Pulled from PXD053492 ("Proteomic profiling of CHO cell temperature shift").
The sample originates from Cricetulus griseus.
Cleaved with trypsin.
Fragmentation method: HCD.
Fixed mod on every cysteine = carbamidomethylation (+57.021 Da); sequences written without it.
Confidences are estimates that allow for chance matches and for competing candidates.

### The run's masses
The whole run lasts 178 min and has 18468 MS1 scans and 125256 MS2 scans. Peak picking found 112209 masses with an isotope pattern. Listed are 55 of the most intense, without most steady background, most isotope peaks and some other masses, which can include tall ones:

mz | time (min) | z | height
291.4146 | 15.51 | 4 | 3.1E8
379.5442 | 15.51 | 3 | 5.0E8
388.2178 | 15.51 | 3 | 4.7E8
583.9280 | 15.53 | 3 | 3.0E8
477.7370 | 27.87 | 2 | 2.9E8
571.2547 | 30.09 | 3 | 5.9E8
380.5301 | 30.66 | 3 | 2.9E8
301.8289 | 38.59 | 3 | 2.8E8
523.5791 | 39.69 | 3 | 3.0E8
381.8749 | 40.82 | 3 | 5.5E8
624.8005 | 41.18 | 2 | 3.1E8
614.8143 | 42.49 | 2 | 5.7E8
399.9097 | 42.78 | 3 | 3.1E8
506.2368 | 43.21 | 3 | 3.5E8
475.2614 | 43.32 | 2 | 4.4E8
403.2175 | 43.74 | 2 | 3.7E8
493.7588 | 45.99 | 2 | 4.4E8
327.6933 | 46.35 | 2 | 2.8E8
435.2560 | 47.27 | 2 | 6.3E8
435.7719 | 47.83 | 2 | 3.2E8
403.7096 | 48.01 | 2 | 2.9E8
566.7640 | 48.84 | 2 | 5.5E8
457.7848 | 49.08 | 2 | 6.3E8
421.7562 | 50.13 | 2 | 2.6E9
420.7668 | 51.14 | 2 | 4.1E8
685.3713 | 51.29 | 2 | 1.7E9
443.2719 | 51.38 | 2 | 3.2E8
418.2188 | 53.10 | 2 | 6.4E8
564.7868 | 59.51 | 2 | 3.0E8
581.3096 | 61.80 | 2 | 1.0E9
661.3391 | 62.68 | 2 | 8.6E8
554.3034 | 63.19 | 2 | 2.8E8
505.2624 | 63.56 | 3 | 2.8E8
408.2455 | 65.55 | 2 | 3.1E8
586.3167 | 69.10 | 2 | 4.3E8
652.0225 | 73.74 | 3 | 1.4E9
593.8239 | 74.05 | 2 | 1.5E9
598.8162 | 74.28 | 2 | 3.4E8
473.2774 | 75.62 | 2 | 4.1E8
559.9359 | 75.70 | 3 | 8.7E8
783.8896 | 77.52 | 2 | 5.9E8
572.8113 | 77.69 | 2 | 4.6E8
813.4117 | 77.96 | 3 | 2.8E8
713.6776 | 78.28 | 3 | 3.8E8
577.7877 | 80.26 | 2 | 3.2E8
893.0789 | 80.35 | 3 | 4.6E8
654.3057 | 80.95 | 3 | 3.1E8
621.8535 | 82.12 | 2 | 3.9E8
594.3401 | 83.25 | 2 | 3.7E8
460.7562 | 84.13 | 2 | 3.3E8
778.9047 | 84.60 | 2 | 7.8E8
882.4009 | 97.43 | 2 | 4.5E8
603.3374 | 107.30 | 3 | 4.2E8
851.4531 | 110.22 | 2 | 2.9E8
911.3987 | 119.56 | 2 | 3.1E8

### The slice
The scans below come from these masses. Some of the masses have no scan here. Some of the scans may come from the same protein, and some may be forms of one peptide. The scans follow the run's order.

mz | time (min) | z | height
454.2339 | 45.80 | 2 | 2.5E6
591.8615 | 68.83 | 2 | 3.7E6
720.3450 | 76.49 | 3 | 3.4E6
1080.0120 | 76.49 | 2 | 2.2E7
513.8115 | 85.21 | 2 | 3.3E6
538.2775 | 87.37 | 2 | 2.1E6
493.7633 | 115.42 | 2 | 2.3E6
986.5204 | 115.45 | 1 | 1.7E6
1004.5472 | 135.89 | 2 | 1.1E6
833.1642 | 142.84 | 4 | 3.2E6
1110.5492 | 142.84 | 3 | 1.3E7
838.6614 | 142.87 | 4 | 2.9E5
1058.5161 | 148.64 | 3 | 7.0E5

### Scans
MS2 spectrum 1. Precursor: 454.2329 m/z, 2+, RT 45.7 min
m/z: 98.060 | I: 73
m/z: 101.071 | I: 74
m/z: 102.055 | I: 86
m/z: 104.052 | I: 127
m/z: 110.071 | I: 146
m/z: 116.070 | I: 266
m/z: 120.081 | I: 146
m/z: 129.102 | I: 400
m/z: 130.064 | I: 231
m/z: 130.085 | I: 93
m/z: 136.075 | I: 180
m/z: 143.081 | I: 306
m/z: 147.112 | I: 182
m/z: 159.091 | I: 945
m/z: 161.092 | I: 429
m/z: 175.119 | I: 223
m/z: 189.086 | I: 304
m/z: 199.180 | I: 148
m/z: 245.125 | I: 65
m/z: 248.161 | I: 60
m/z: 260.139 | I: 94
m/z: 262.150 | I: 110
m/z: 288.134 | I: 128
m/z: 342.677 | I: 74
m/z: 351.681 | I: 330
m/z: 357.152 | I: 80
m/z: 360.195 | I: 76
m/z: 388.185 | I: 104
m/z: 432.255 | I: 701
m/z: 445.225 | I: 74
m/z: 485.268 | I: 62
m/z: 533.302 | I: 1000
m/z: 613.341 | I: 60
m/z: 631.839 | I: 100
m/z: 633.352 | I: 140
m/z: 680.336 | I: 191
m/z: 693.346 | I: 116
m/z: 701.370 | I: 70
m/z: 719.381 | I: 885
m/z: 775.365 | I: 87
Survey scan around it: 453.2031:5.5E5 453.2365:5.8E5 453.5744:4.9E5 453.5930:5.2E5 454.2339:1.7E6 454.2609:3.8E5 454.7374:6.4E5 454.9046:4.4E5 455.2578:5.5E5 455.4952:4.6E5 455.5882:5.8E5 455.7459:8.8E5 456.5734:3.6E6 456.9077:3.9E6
Proposed peptide: STWTGISR
Match confidence: confident, 99%
Fragment matches: 175.12 = y1, 262.15 = y2, 432.26 = y4, 533.30 = y5, 719.38 = y6, 360.20 = y6++, 189.09 = b2, 245.13 = y2-NH3, 701.37 = y6-H2O, 351.68 = y6-NH3++, 357.15 = b3-H2O, 161.09 = a2, 445.23 = parent-H2O++, 260.14 = internal TW-CO, 288.13 = internal TW, 159.09 = immonium W

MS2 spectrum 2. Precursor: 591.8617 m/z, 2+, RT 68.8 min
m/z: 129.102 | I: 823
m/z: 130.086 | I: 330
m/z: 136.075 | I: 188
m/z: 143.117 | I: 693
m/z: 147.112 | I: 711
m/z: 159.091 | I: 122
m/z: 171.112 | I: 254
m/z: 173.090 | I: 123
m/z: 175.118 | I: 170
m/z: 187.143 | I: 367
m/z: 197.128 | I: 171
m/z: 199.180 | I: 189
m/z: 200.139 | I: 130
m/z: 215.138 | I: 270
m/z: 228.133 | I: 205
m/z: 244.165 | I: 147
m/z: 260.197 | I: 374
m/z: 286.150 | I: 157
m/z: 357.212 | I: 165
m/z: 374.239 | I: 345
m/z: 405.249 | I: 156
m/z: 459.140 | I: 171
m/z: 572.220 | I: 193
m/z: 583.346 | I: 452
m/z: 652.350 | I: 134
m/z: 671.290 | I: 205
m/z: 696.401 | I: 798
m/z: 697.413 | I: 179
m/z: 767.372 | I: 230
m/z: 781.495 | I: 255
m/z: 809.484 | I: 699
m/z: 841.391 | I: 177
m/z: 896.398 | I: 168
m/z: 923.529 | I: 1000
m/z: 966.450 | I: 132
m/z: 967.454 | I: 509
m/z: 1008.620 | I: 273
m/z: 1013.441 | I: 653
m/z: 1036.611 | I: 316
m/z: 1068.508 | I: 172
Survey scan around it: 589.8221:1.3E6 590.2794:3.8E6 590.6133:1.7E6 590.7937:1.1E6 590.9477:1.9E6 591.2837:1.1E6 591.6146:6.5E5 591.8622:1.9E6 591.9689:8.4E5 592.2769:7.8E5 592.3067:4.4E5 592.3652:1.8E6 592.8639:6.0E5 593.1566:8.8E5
Proposed peptide: REPLSLINLK
Match confidence: confident, 99%
Fragment matches: 147.11 = y1, 260.20 = y2, 374.24 = y3, 286.15 = b2, 696.40 = b6, 809.48 = b7, 405.25 = b7++, 923.53 = b8, 1036.61 = b9, 129.10 = y1-H2O, 130.09 = y1-NH3, 357.21 = y3-NH3, 781.50 = a7, 1008.62 = a9, 583.35 = parent-NH3++, 200.14 = internal IN-CO, 228.13 = internal IN

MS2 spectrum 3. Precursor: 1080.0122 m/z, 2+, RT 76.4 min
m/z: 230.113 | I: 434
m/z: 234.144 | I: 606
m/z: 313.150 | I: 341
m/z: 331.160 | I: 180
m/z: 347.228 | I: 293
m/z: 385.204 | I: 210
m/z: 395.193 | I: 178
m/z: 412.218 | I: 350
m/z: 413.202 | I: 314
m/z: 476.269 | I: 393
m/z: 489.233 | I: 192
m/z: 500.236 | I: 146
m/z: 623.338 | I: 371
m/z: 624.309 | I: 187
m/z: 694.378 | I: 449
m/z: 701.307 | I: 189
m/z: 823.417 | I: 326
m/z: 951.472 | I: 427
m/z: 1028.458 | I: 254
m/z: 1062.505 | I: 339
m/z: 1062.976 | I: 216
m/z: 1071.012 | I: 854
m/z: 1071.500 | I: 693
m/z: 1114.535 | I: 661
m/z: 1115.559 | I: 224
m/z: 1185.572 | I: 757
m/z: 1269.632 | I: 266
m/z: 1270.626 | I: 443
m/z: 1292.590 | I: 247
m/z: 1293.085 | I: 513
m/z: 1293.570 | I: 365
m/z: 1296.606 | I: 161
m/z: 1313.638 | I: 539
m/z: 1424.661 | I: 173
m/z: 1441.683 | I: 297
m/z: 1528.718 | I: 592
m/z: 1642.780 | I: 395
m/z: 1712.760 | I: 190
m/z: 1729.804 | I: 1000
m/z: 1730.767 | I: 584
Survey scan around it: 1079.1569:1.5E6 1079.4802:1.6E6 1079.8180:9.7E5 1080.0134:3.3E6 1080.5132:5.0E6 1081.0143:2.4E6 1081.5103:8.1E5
Proposed peptide: QTTVSNSQQAYQEAFEISK
Match confidence: confident, 99%
Fragment matches: 234.14 = y2, 347.23 = y3, 476.27 = y4, 623.34 = y5, 694.38 = y6, 823.42 = y7, 951.47 = y8, 1114.54 = y9, 1185.57 = y10, 1313.64 = y11, 1441.68 = y12, 1528.72 = y13, 1642.78 = y14, 1729.80 = y15, 230.11 = b2, 331.16 = b3, 1296.61 = y11-NH3, 1424.66 = y12-NH3, 1712.76 = y15-NH3, 313.15 = b3-H2O, 412.22 = b4-H2O, 413.20 = b4-NH3, 500.24 = b5-NH3, 701.31 = b7-NH3, 1028.46 = b10-NH3, 1071.01 = parent-H2O++, 1071.50 = parent-NH3++

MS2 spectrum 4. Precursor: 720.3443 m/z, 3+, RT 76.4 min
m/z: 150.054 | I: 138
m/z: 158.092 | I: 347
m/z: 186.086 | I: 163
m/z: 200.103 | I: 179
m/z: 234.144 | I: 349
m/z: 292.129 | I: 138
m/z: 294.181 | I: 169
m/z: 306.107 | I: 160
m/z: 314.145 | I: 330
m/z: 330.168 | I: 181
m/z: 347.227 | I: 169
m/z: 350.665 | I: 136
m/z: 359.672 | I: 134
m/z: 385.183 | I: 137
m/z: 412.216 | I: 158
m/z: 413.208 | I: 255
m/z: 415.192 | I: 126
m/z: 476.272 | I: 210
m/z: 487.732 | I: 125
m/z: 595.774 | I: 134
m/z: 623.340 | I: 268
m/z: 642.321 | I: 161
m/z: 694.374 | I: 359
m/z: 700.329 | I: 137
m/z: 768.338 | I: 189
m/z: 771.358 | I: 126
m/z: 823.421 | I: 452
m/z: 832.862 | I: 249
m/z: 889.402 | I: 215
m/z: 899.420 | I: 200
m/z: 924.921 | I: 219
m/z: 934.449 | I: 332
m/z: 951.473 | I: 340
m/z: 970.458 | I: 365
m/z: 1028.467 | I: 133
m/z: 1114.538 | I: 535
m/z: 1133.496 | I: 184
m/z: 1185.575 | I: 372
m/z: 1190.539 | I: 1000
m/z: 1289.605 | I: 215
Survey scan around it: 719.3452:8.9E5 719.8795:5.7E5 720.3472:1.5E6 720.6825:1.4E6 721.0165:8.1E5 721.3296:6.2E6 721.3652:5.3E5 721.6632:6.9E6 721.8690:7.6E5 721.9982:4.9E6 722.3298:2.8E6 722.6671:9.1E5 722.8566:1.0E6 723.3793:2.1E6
Same neutral mass as scan 3, at another charge and at about the same time. The peaks in common include that scan's y3, y4, y5, y6, y7, y8, y9 and y10.
Proposed peptide: QTTVSNSQQAYQEAFEISK
Match confidence: confident, 99%
Fragment matches: 234.14 = y2, 347.23 = y3, 476.27 = y4, 623.34 = y5, 694.37 = y6, 823.42 = y7, 412.22 = y7++, 951.47 = y8, 1114.54 = y9, 1185.58 = y10, 934.45 = y8-NH3, 413.21 = b4-NH3, 700.33 = b7-H2O, 1028.47 = b10-NH3, 1190.54 = b11-H2O, 200.10 = internal QA, 292.13 = internal YQ, 330.17 = internal EIS, 415.19 = internal SQQA
Likely interfering peptide: NAQAIEDMVGYAQETQHEK [z=3] - 186.09 = b2, 314.15 = b3, 385.18 = b4, 642.32 = y5, 771.36 = y6, 899.42 = y7, 970.46 = y8, 1289.61 = y11

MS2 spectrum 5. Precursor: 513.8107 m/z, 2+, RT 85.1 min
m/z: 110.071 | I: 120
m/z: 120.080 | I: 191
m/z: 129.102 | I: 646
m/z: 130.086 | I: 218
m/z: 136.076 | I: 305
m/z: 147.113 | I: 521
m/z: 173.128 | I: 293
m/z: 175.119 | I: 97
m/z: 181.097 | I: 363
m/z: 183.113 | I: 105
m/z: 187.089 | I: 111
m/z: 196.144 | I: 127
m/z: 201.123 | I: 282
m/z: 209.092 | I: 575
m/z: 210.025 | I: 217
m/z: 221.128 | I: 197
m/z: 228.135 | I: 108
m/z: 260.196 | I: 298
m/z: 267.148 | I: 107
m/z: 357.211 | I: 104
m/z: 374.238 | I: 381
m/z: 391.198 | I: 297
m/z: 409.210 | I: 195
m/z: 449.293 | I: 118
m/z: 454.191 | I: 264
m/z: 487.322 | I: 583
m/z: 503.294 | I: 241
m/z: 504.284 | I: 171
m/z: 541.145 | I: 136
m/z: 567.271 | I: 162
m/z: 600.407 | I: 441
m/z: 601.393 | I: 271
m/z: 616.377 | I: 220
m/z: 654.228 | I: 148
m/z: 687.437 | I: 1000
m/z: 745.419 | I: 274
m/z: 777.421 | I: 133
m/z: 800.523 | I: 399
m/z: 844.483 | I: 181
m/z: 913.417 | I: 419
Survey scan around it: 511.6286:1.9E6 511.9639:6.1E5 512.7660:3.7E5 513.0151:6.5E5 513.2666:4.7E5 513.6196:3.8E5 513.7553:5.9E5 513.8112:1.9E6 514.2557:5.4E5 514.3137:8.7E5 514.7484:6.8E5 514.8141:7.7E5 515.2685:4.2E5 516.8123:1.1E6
Relative to scan 2, this peptide measures about 156.10 Da lighter. Recurring here: scan 2's y1, y2 and y3.
Proposed peptide: EPLSLINLK
Match confidence: confident, 99%
Fragment matches: 147.11 = y1, 260.20 = y2, 374.24 = y3, 487.32 = y4, 600.41 = y5, 687.44 = y6, 800.52 = y7, 449.29 = y8++, 129.10 = y1-H2O, 130.09 = y1-NH3, 357.21 = y3-NH3, 209.09 = b2-H2O, 409.21 = b4-H2O, 173.13 = internal LS-CO, 183.11 = internal LS-H2O, 201.12 = internal LS, 228.14 = internal IN

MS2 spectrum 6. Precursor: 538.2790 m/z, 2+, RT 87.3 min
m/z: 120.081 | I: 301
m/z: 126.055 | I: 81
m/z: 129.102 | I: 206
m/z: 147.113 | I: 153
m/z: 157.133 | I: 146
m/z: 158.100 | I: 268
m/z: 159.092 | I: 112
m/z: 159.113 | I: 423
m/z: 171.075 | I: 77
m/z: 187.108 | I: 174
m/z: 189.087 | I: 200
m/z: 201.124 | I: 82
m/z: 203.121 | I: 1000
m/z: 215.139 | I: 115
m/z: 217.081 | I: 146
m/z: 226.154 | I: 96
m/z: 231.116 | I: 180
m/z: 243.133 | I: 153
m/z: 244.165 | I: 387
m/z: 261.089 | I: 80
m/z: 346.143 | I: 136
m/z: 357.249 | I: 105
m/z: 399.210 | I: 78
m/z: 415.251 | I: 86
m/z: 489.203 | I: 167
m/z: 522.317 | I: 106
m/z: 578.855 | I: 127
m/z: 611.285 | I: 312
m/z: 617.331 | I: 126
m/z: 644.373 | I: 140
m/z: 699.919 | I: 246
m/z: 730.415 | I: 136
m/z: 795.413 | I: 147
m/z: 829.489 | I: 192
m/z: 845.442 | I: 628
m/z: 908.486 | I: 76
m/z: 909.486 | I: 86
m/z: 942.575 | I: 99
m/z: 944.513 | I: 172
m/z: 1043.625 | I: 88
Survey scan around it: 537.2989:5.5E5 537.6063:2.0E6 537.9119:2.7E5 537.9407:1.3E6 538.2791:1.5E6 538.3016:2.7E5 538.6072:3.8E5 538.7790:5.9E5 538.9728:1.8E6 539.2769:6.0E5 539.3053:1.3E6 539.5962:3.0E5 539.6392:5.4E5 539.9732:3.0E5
Proposed peptide: MVDIMELPK
Match confidence: confident, 99%
Fragment matches: 147.11 = y1, 244.17 = y2, 357.25 = y3, 617.33 = y5, 730.42 = y6, 845.44 = y7, 944.51 = y8, 231.12 = b2, 346.14 = b3, 129.10 = y1-H2O, 226.15 = y2-H2O, 203.12 = a2, 489.20 = internal DIME
Likely interfering peptide: SELELTLGKLEQVR [z=3] - 217.08 = b2, 644.37 = y5, 829.49 = y7, 942.58 = y8, 1043.63 = y9

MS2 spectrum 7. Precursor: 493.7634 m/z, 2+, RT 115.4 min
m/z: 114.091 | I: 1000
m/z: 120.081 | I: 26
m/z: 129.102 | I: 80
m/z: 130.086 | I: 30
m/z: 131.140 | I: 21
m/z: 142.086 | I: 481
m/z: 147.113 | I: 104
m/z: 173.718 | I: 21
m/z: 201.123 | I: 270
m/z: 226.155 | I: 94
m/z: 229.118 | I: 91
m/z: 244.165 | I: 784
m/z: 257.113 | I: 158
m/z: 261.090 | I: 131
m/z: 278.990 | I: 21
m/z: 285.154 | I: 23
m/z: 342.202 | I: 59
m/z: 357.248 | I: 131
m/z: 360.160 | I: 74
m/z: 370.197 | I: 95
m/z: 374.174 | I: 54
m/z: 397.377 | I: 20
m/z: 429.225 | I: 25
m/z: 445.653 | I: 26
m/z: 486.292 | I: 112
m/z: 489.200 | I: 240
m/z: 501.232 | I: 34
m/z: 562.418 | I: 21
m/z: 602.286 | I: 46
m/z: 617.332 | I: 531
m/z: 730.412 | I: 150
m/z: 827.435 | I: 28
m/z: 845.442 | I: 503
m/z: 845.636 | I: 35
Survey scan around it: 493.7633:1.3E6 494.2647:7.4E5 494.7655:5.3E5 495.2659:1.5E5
Compared with scan 6, the neutral mass is about 89.03 Da lighter. The peaks in common include scan 6's y1, y2, y3, y5, y6 and y7. Moved by the same mass: scan 6's b2 to 142.09 (b1 here), b3 to 257.11 (b2 here).
Proposed peptide: [Acetyl]-VDIMELPK
Match confidence: confident, 99%
Fragment matches: 147.11 = y1, 244.17 = y2, 357.25 = y3, 486.29 = y4, 617.33 = y5, 730.41 = y6, 845.44 = y7, 142.09 = b1, 257.11 = b2, 370.20 = b3, 501.23 = b4, 129.10 = y1-H2O, 130.09 = y1-NH3, 226.16 = y2-H2O, 827.44 = y7-H2O, 114.09 = a1, 229.12 = a2, 342.20 = a3, 261.09 = internal ME, 360.16 = internal DIM, 374.17 = internal IME, 489.20 = internal DIME

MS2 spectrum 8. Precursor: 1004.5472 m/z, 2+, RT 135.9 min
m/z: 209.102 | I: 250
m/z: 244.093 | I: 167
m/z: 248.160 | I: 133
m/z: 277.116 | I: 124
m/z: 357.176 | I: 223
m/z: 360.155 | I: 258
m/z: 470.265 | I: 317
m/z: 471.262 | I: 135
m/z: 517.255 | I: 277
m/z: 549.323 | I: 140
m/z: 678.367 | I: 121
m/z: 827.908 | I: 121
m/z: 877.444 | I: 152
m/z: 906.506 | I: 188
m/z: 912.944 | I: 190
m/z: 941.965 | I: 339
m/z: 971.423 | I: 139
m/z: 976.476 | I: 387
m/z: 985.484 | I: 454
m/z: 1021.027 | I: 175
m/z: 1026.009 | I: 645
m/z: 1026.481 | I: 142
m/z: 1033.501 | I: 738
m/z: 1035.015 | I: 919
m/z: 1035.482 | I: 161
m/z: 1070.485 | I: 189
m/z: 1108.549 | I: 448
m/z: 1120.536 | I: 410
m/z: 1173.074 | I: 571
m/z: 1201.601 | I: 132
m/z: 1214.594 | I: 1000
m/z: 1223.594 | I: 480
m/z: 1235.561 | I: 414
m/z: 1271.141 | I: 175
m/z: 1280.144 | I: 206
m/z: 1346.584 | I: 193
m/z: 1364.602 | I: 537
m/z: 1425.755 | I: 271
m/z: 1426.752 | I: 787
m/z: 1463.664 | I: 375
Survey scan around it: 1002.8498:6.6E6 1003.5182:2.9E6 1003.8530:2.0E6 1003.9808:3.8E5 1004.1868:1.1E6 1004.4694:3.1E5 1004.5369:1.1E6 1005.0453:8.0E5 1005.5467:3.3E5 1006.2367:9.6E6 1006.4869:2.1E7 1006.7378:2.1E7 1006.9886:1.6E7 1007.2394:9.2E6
Proposed peptide: IINELPQFFPLGLIQHE
Match confidence: tentative, 60%
Fragment matches: 906.51 = y8, 1425.76 = y12, 470.27 = b4, 678.37 = y6-H2O

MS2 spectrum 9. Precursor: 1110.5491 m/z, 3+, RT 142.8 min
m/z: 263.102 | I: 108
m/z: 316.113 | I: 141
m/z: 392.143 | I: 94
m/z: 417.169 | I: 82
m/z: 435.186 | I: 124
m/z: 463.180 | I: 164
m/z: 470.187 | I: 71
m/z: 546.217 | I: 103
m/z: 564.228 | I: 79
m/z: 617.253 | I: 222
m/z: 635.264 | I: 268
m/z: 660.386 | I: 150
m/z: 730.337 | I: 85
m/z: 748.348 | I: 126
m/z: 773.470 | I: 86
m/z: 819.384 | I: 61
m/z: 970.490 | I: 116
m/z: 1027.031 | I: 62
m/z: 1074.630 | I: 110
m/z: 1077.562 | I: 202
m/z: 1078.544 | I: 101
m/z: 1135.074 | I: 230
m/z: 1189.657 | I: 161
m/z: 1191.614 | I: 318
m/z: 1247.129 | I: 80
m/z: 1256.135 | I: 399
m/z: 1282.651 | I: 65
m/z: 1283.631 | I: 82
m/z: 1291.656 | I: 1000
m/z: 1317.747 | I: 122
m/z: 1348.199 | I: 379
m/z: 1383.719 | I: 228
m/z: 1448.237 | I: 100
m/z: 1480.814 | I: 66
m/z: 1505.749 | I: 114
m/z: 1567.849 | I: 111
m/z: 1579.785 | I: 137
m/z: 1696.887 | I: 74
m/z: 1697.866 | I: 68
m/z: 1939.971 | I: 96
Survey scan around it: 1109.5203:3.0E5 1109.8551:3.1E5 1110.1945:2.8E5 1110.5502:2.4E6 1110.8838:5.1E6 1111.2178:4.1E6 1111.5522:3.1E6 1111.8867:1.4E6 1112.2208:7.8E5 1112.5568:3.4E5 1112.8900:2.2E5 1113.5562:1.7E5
Proposed peptide: TAFDEAIAELDTLNEESYKDSTLIMQLLR
Match confidence: confident, 99%
Fragment matches: 660.39 = y5, 773.47 = y6, 1074.63 = y9, 1189.66 = y10, 1317.75 = y11, 1480.81 = y12, 1567.85 = y13, 1696.89 = y14, 1939.97 = y16, 970.49 = y16++, 1027.03 = y17++, 1077.56 = y18++, 1135.07 = y19++, 1191.61 = y20++, 1256.14 = y21++, 1291.66 = y22++, 1348.20 = y23++, 1383.72 = y24++, 1448.24 = y25++, 1505.75 = y26++, 435.19 = b4, 564.23 = b5, 635.26 = b6, 748.35 = b7, 819.38 = b8, 1247.13 = y21-H2O++, 1282.65 = y22-H2O++, 417.17 = b4-H2O, 546.22 = b5-H2O, 617.25 = b6-H2O, 730.34 = b7-H2O, 263.10 = internal FD, 316.11 = internal DEA, 392.14 = internal FDE, 463.18 = internal AFDE

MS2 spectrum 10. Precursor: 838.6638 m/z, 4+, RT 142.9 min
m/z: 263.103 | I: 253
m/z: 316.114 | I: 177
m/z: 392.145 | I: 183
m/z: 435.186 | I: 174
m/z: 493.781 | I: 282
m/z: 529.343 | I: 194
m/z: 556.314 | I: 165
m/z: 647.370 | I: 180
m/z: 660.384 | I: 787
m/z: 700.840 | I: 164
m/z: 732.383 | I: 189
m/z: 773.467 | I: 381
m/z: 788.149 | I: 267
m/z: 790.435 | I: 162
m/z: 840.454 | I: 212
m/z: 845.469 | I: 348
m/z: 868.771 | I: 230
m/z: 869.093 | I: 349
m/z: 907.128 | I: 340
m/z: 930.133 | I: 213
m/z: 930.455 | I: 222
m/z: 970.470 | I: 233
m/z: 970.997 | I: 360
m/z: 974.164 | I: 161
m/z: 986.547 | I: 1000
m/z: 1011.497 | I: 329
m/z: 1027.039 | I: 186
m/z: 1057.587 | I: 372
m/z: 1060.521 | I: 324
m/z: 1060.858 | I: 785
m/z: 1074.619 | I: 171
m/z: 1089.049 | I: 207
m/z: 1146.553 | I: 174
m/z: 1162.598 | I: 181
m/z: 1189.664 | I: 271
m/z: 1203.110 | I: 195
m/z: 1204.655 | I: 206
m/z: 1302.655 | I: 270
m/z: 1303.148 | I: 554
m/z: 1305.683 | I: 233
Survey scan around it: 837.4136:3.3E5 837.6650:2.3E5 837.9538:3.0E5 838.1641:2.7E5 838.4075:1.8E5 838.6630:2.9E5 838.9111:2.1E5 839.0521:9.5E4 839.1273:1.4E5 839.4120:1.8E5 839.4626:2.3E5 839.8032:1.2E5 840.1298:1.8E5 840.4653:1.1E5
Proposed peptide: TAFDEAIAELDTLNEESYKDSTLIMQLLR, carrying a sodium ion in place of a proton (+21.982 Da) at an undetermined site
Match confidence: tentative, 40%
Fragment matches: 529.34 = y4, 660.38 = y5, 773.47 = y6, 1074.62 = y9, 1189.66 = y10, 1027.04 = y17++, 1302.66 = y22++, 868.77 = y22+++, 930.13 = y24+++, 1011.50 = y26+++, 1060.52 = y27+++, 435.19 = b4, 1057.59 = y9-NH3, 840.45 = y14-NH3++, 316.11 = internal DEA, 392.15 = internal FDE, 1060.86 = y27+++ M+1, 1303.15 = y22++ M+1

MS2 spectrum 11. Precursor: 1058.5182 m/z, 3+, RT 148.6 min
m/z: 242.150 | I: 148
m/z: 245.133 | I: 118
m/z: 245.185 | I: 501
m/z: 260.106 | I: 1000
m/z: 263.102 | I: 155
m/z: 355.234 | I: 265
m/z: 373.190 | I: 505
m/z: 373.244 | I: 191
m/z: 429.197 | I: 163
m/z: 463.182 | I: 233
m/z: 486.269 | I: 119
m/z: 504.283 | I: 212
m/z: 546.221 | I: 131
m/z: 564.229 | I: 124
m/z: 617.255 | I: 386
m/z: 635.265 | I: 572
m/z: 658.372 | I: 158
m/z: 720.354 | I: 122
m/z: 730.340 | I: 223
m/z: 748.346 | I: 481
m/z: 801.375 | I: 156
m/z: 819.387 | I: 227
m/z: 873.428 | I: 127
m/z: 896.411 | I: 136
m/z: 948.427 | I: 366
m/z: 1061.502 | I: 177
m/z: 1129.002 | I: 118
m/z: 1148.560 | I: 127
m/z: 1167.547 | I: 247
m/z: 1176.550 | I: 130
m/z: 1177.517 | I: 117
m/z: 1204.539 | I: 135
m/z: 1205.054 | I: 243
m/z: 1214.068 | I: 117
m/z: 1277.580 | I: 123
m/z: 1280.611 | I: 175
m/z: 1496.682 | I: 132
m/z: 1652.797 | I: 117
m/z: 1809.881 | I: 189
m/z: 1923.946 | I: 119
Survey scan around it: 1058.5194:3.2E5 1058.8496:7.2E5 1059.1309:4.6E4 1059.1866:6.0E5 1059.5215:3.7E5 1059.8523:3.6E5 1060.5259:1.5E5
Compared with scan 9, this peptide measures about 156.09 Da lighter. The peaks in common include scan 9's b5, b6, b7 and b8. Moved by the same mass: scan 9's y5 to 504.28 (y4 here).
Proposed peptide: TAFDEAIAELDTLNEESYKDSTLIMQLL
Match confidence: fairly confident, 90%
Fragment matches: 245.19 = y2, 373.24 = y3, 504.28 = y4, 564.23 = b5, 635.27 = b6, 748.35 = b7, 819.39 = b8, 948.43 = b9, 1061.50 = b10, 1176.55 = b11, 1277.58 = b12, 355.23 = y3-H2O, 1652.80 = y14-NH3, 546.22 = b5-H2O, 617.26 = b6-H2O, 730.34 = b7-H2O, 801.38 = b8-H2O, 720.35 = a7, 242.15 = internal QL, 245.13 = internal IM, 260.11 = internal MQ, 263.10 = internal FD, 373.19 = internal IMQ, 429.20 = internal DEAI, 463.18 = internal AFDE

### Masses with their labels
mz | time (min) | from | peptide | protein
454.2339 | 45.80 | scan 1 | STWTGISR | Serine/threonine-protein phosphatase PGAM5, mitochondrial (G3HCD3)
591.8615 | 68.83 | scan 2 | REPLSLINLK | Serine/threonine-protein phosphatase PGAM5, mitochondrial (G3HCD3)
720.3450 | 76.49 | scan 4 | QTTVSNSQQAYQEAFEISK | Ywhab
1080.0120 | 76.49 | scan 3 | QTTVSNSQQAYQEAFEISK | Ywhab
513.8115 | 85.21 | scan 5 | EPLSLINLK | Serine/threonine-protein phosphatase PGAM5, mitochondrial (G3HCD3)
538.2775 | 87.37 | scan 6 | MVDIMELPK | Rpa3
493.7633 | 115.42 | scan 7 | [Acetyl]-VDIMELPK | Rpa3
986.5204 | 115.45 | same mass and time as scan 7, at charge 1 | [Acetyl]-VDIMELPK | Rpa3
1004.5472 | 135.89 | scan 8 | IINELPQFFPLGLIQHE (uncertain) | Rpa3, if the peptide is right
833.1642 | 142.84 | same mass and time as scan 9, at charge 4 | TAFDEAIAELDTLNEESYKDSTLIMQLLR | Ywhab
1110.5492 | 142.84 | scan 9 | TAFDEAIAELDTLNEESYKDSTLIMQLLR | Ywhab
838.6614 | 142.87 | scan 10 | TAFDEAIAELDTLNEESYKDSTLIMQLLR + a sodium ion in place of a proton (+21.982 Da) (site open) (only a guess) | Ywhab, if the peptide is right
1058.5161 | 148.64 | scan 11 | TAFDEAIAELDTLNEESYKDSTLIMQLL | Ywhab

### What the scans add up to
- Scans 1, 2 and 5: 3 peptides of Serine/threonine-protein phosphatase PGAM5, mitochondrial (I79_008141, G3HCD3). These scans cover residues 227-234 and 247-256 of its 471 residues.
- Scans 3, 4, 9 and 11: 3 peptides of 14-3-3 protein beta/alpha (Ywhab, A0A8C2MRH7). These scans cover residues 141-159 and 196-224 of its 246 residues. Scan 10 may belong here too.
- Scans 6 and 7: 2 peptides of Replication protein A 14 kDa subunit (Rpa3, G3HJH9). These scans cover residues 1-9 of its 121 residues. Scan 8 may belong here too.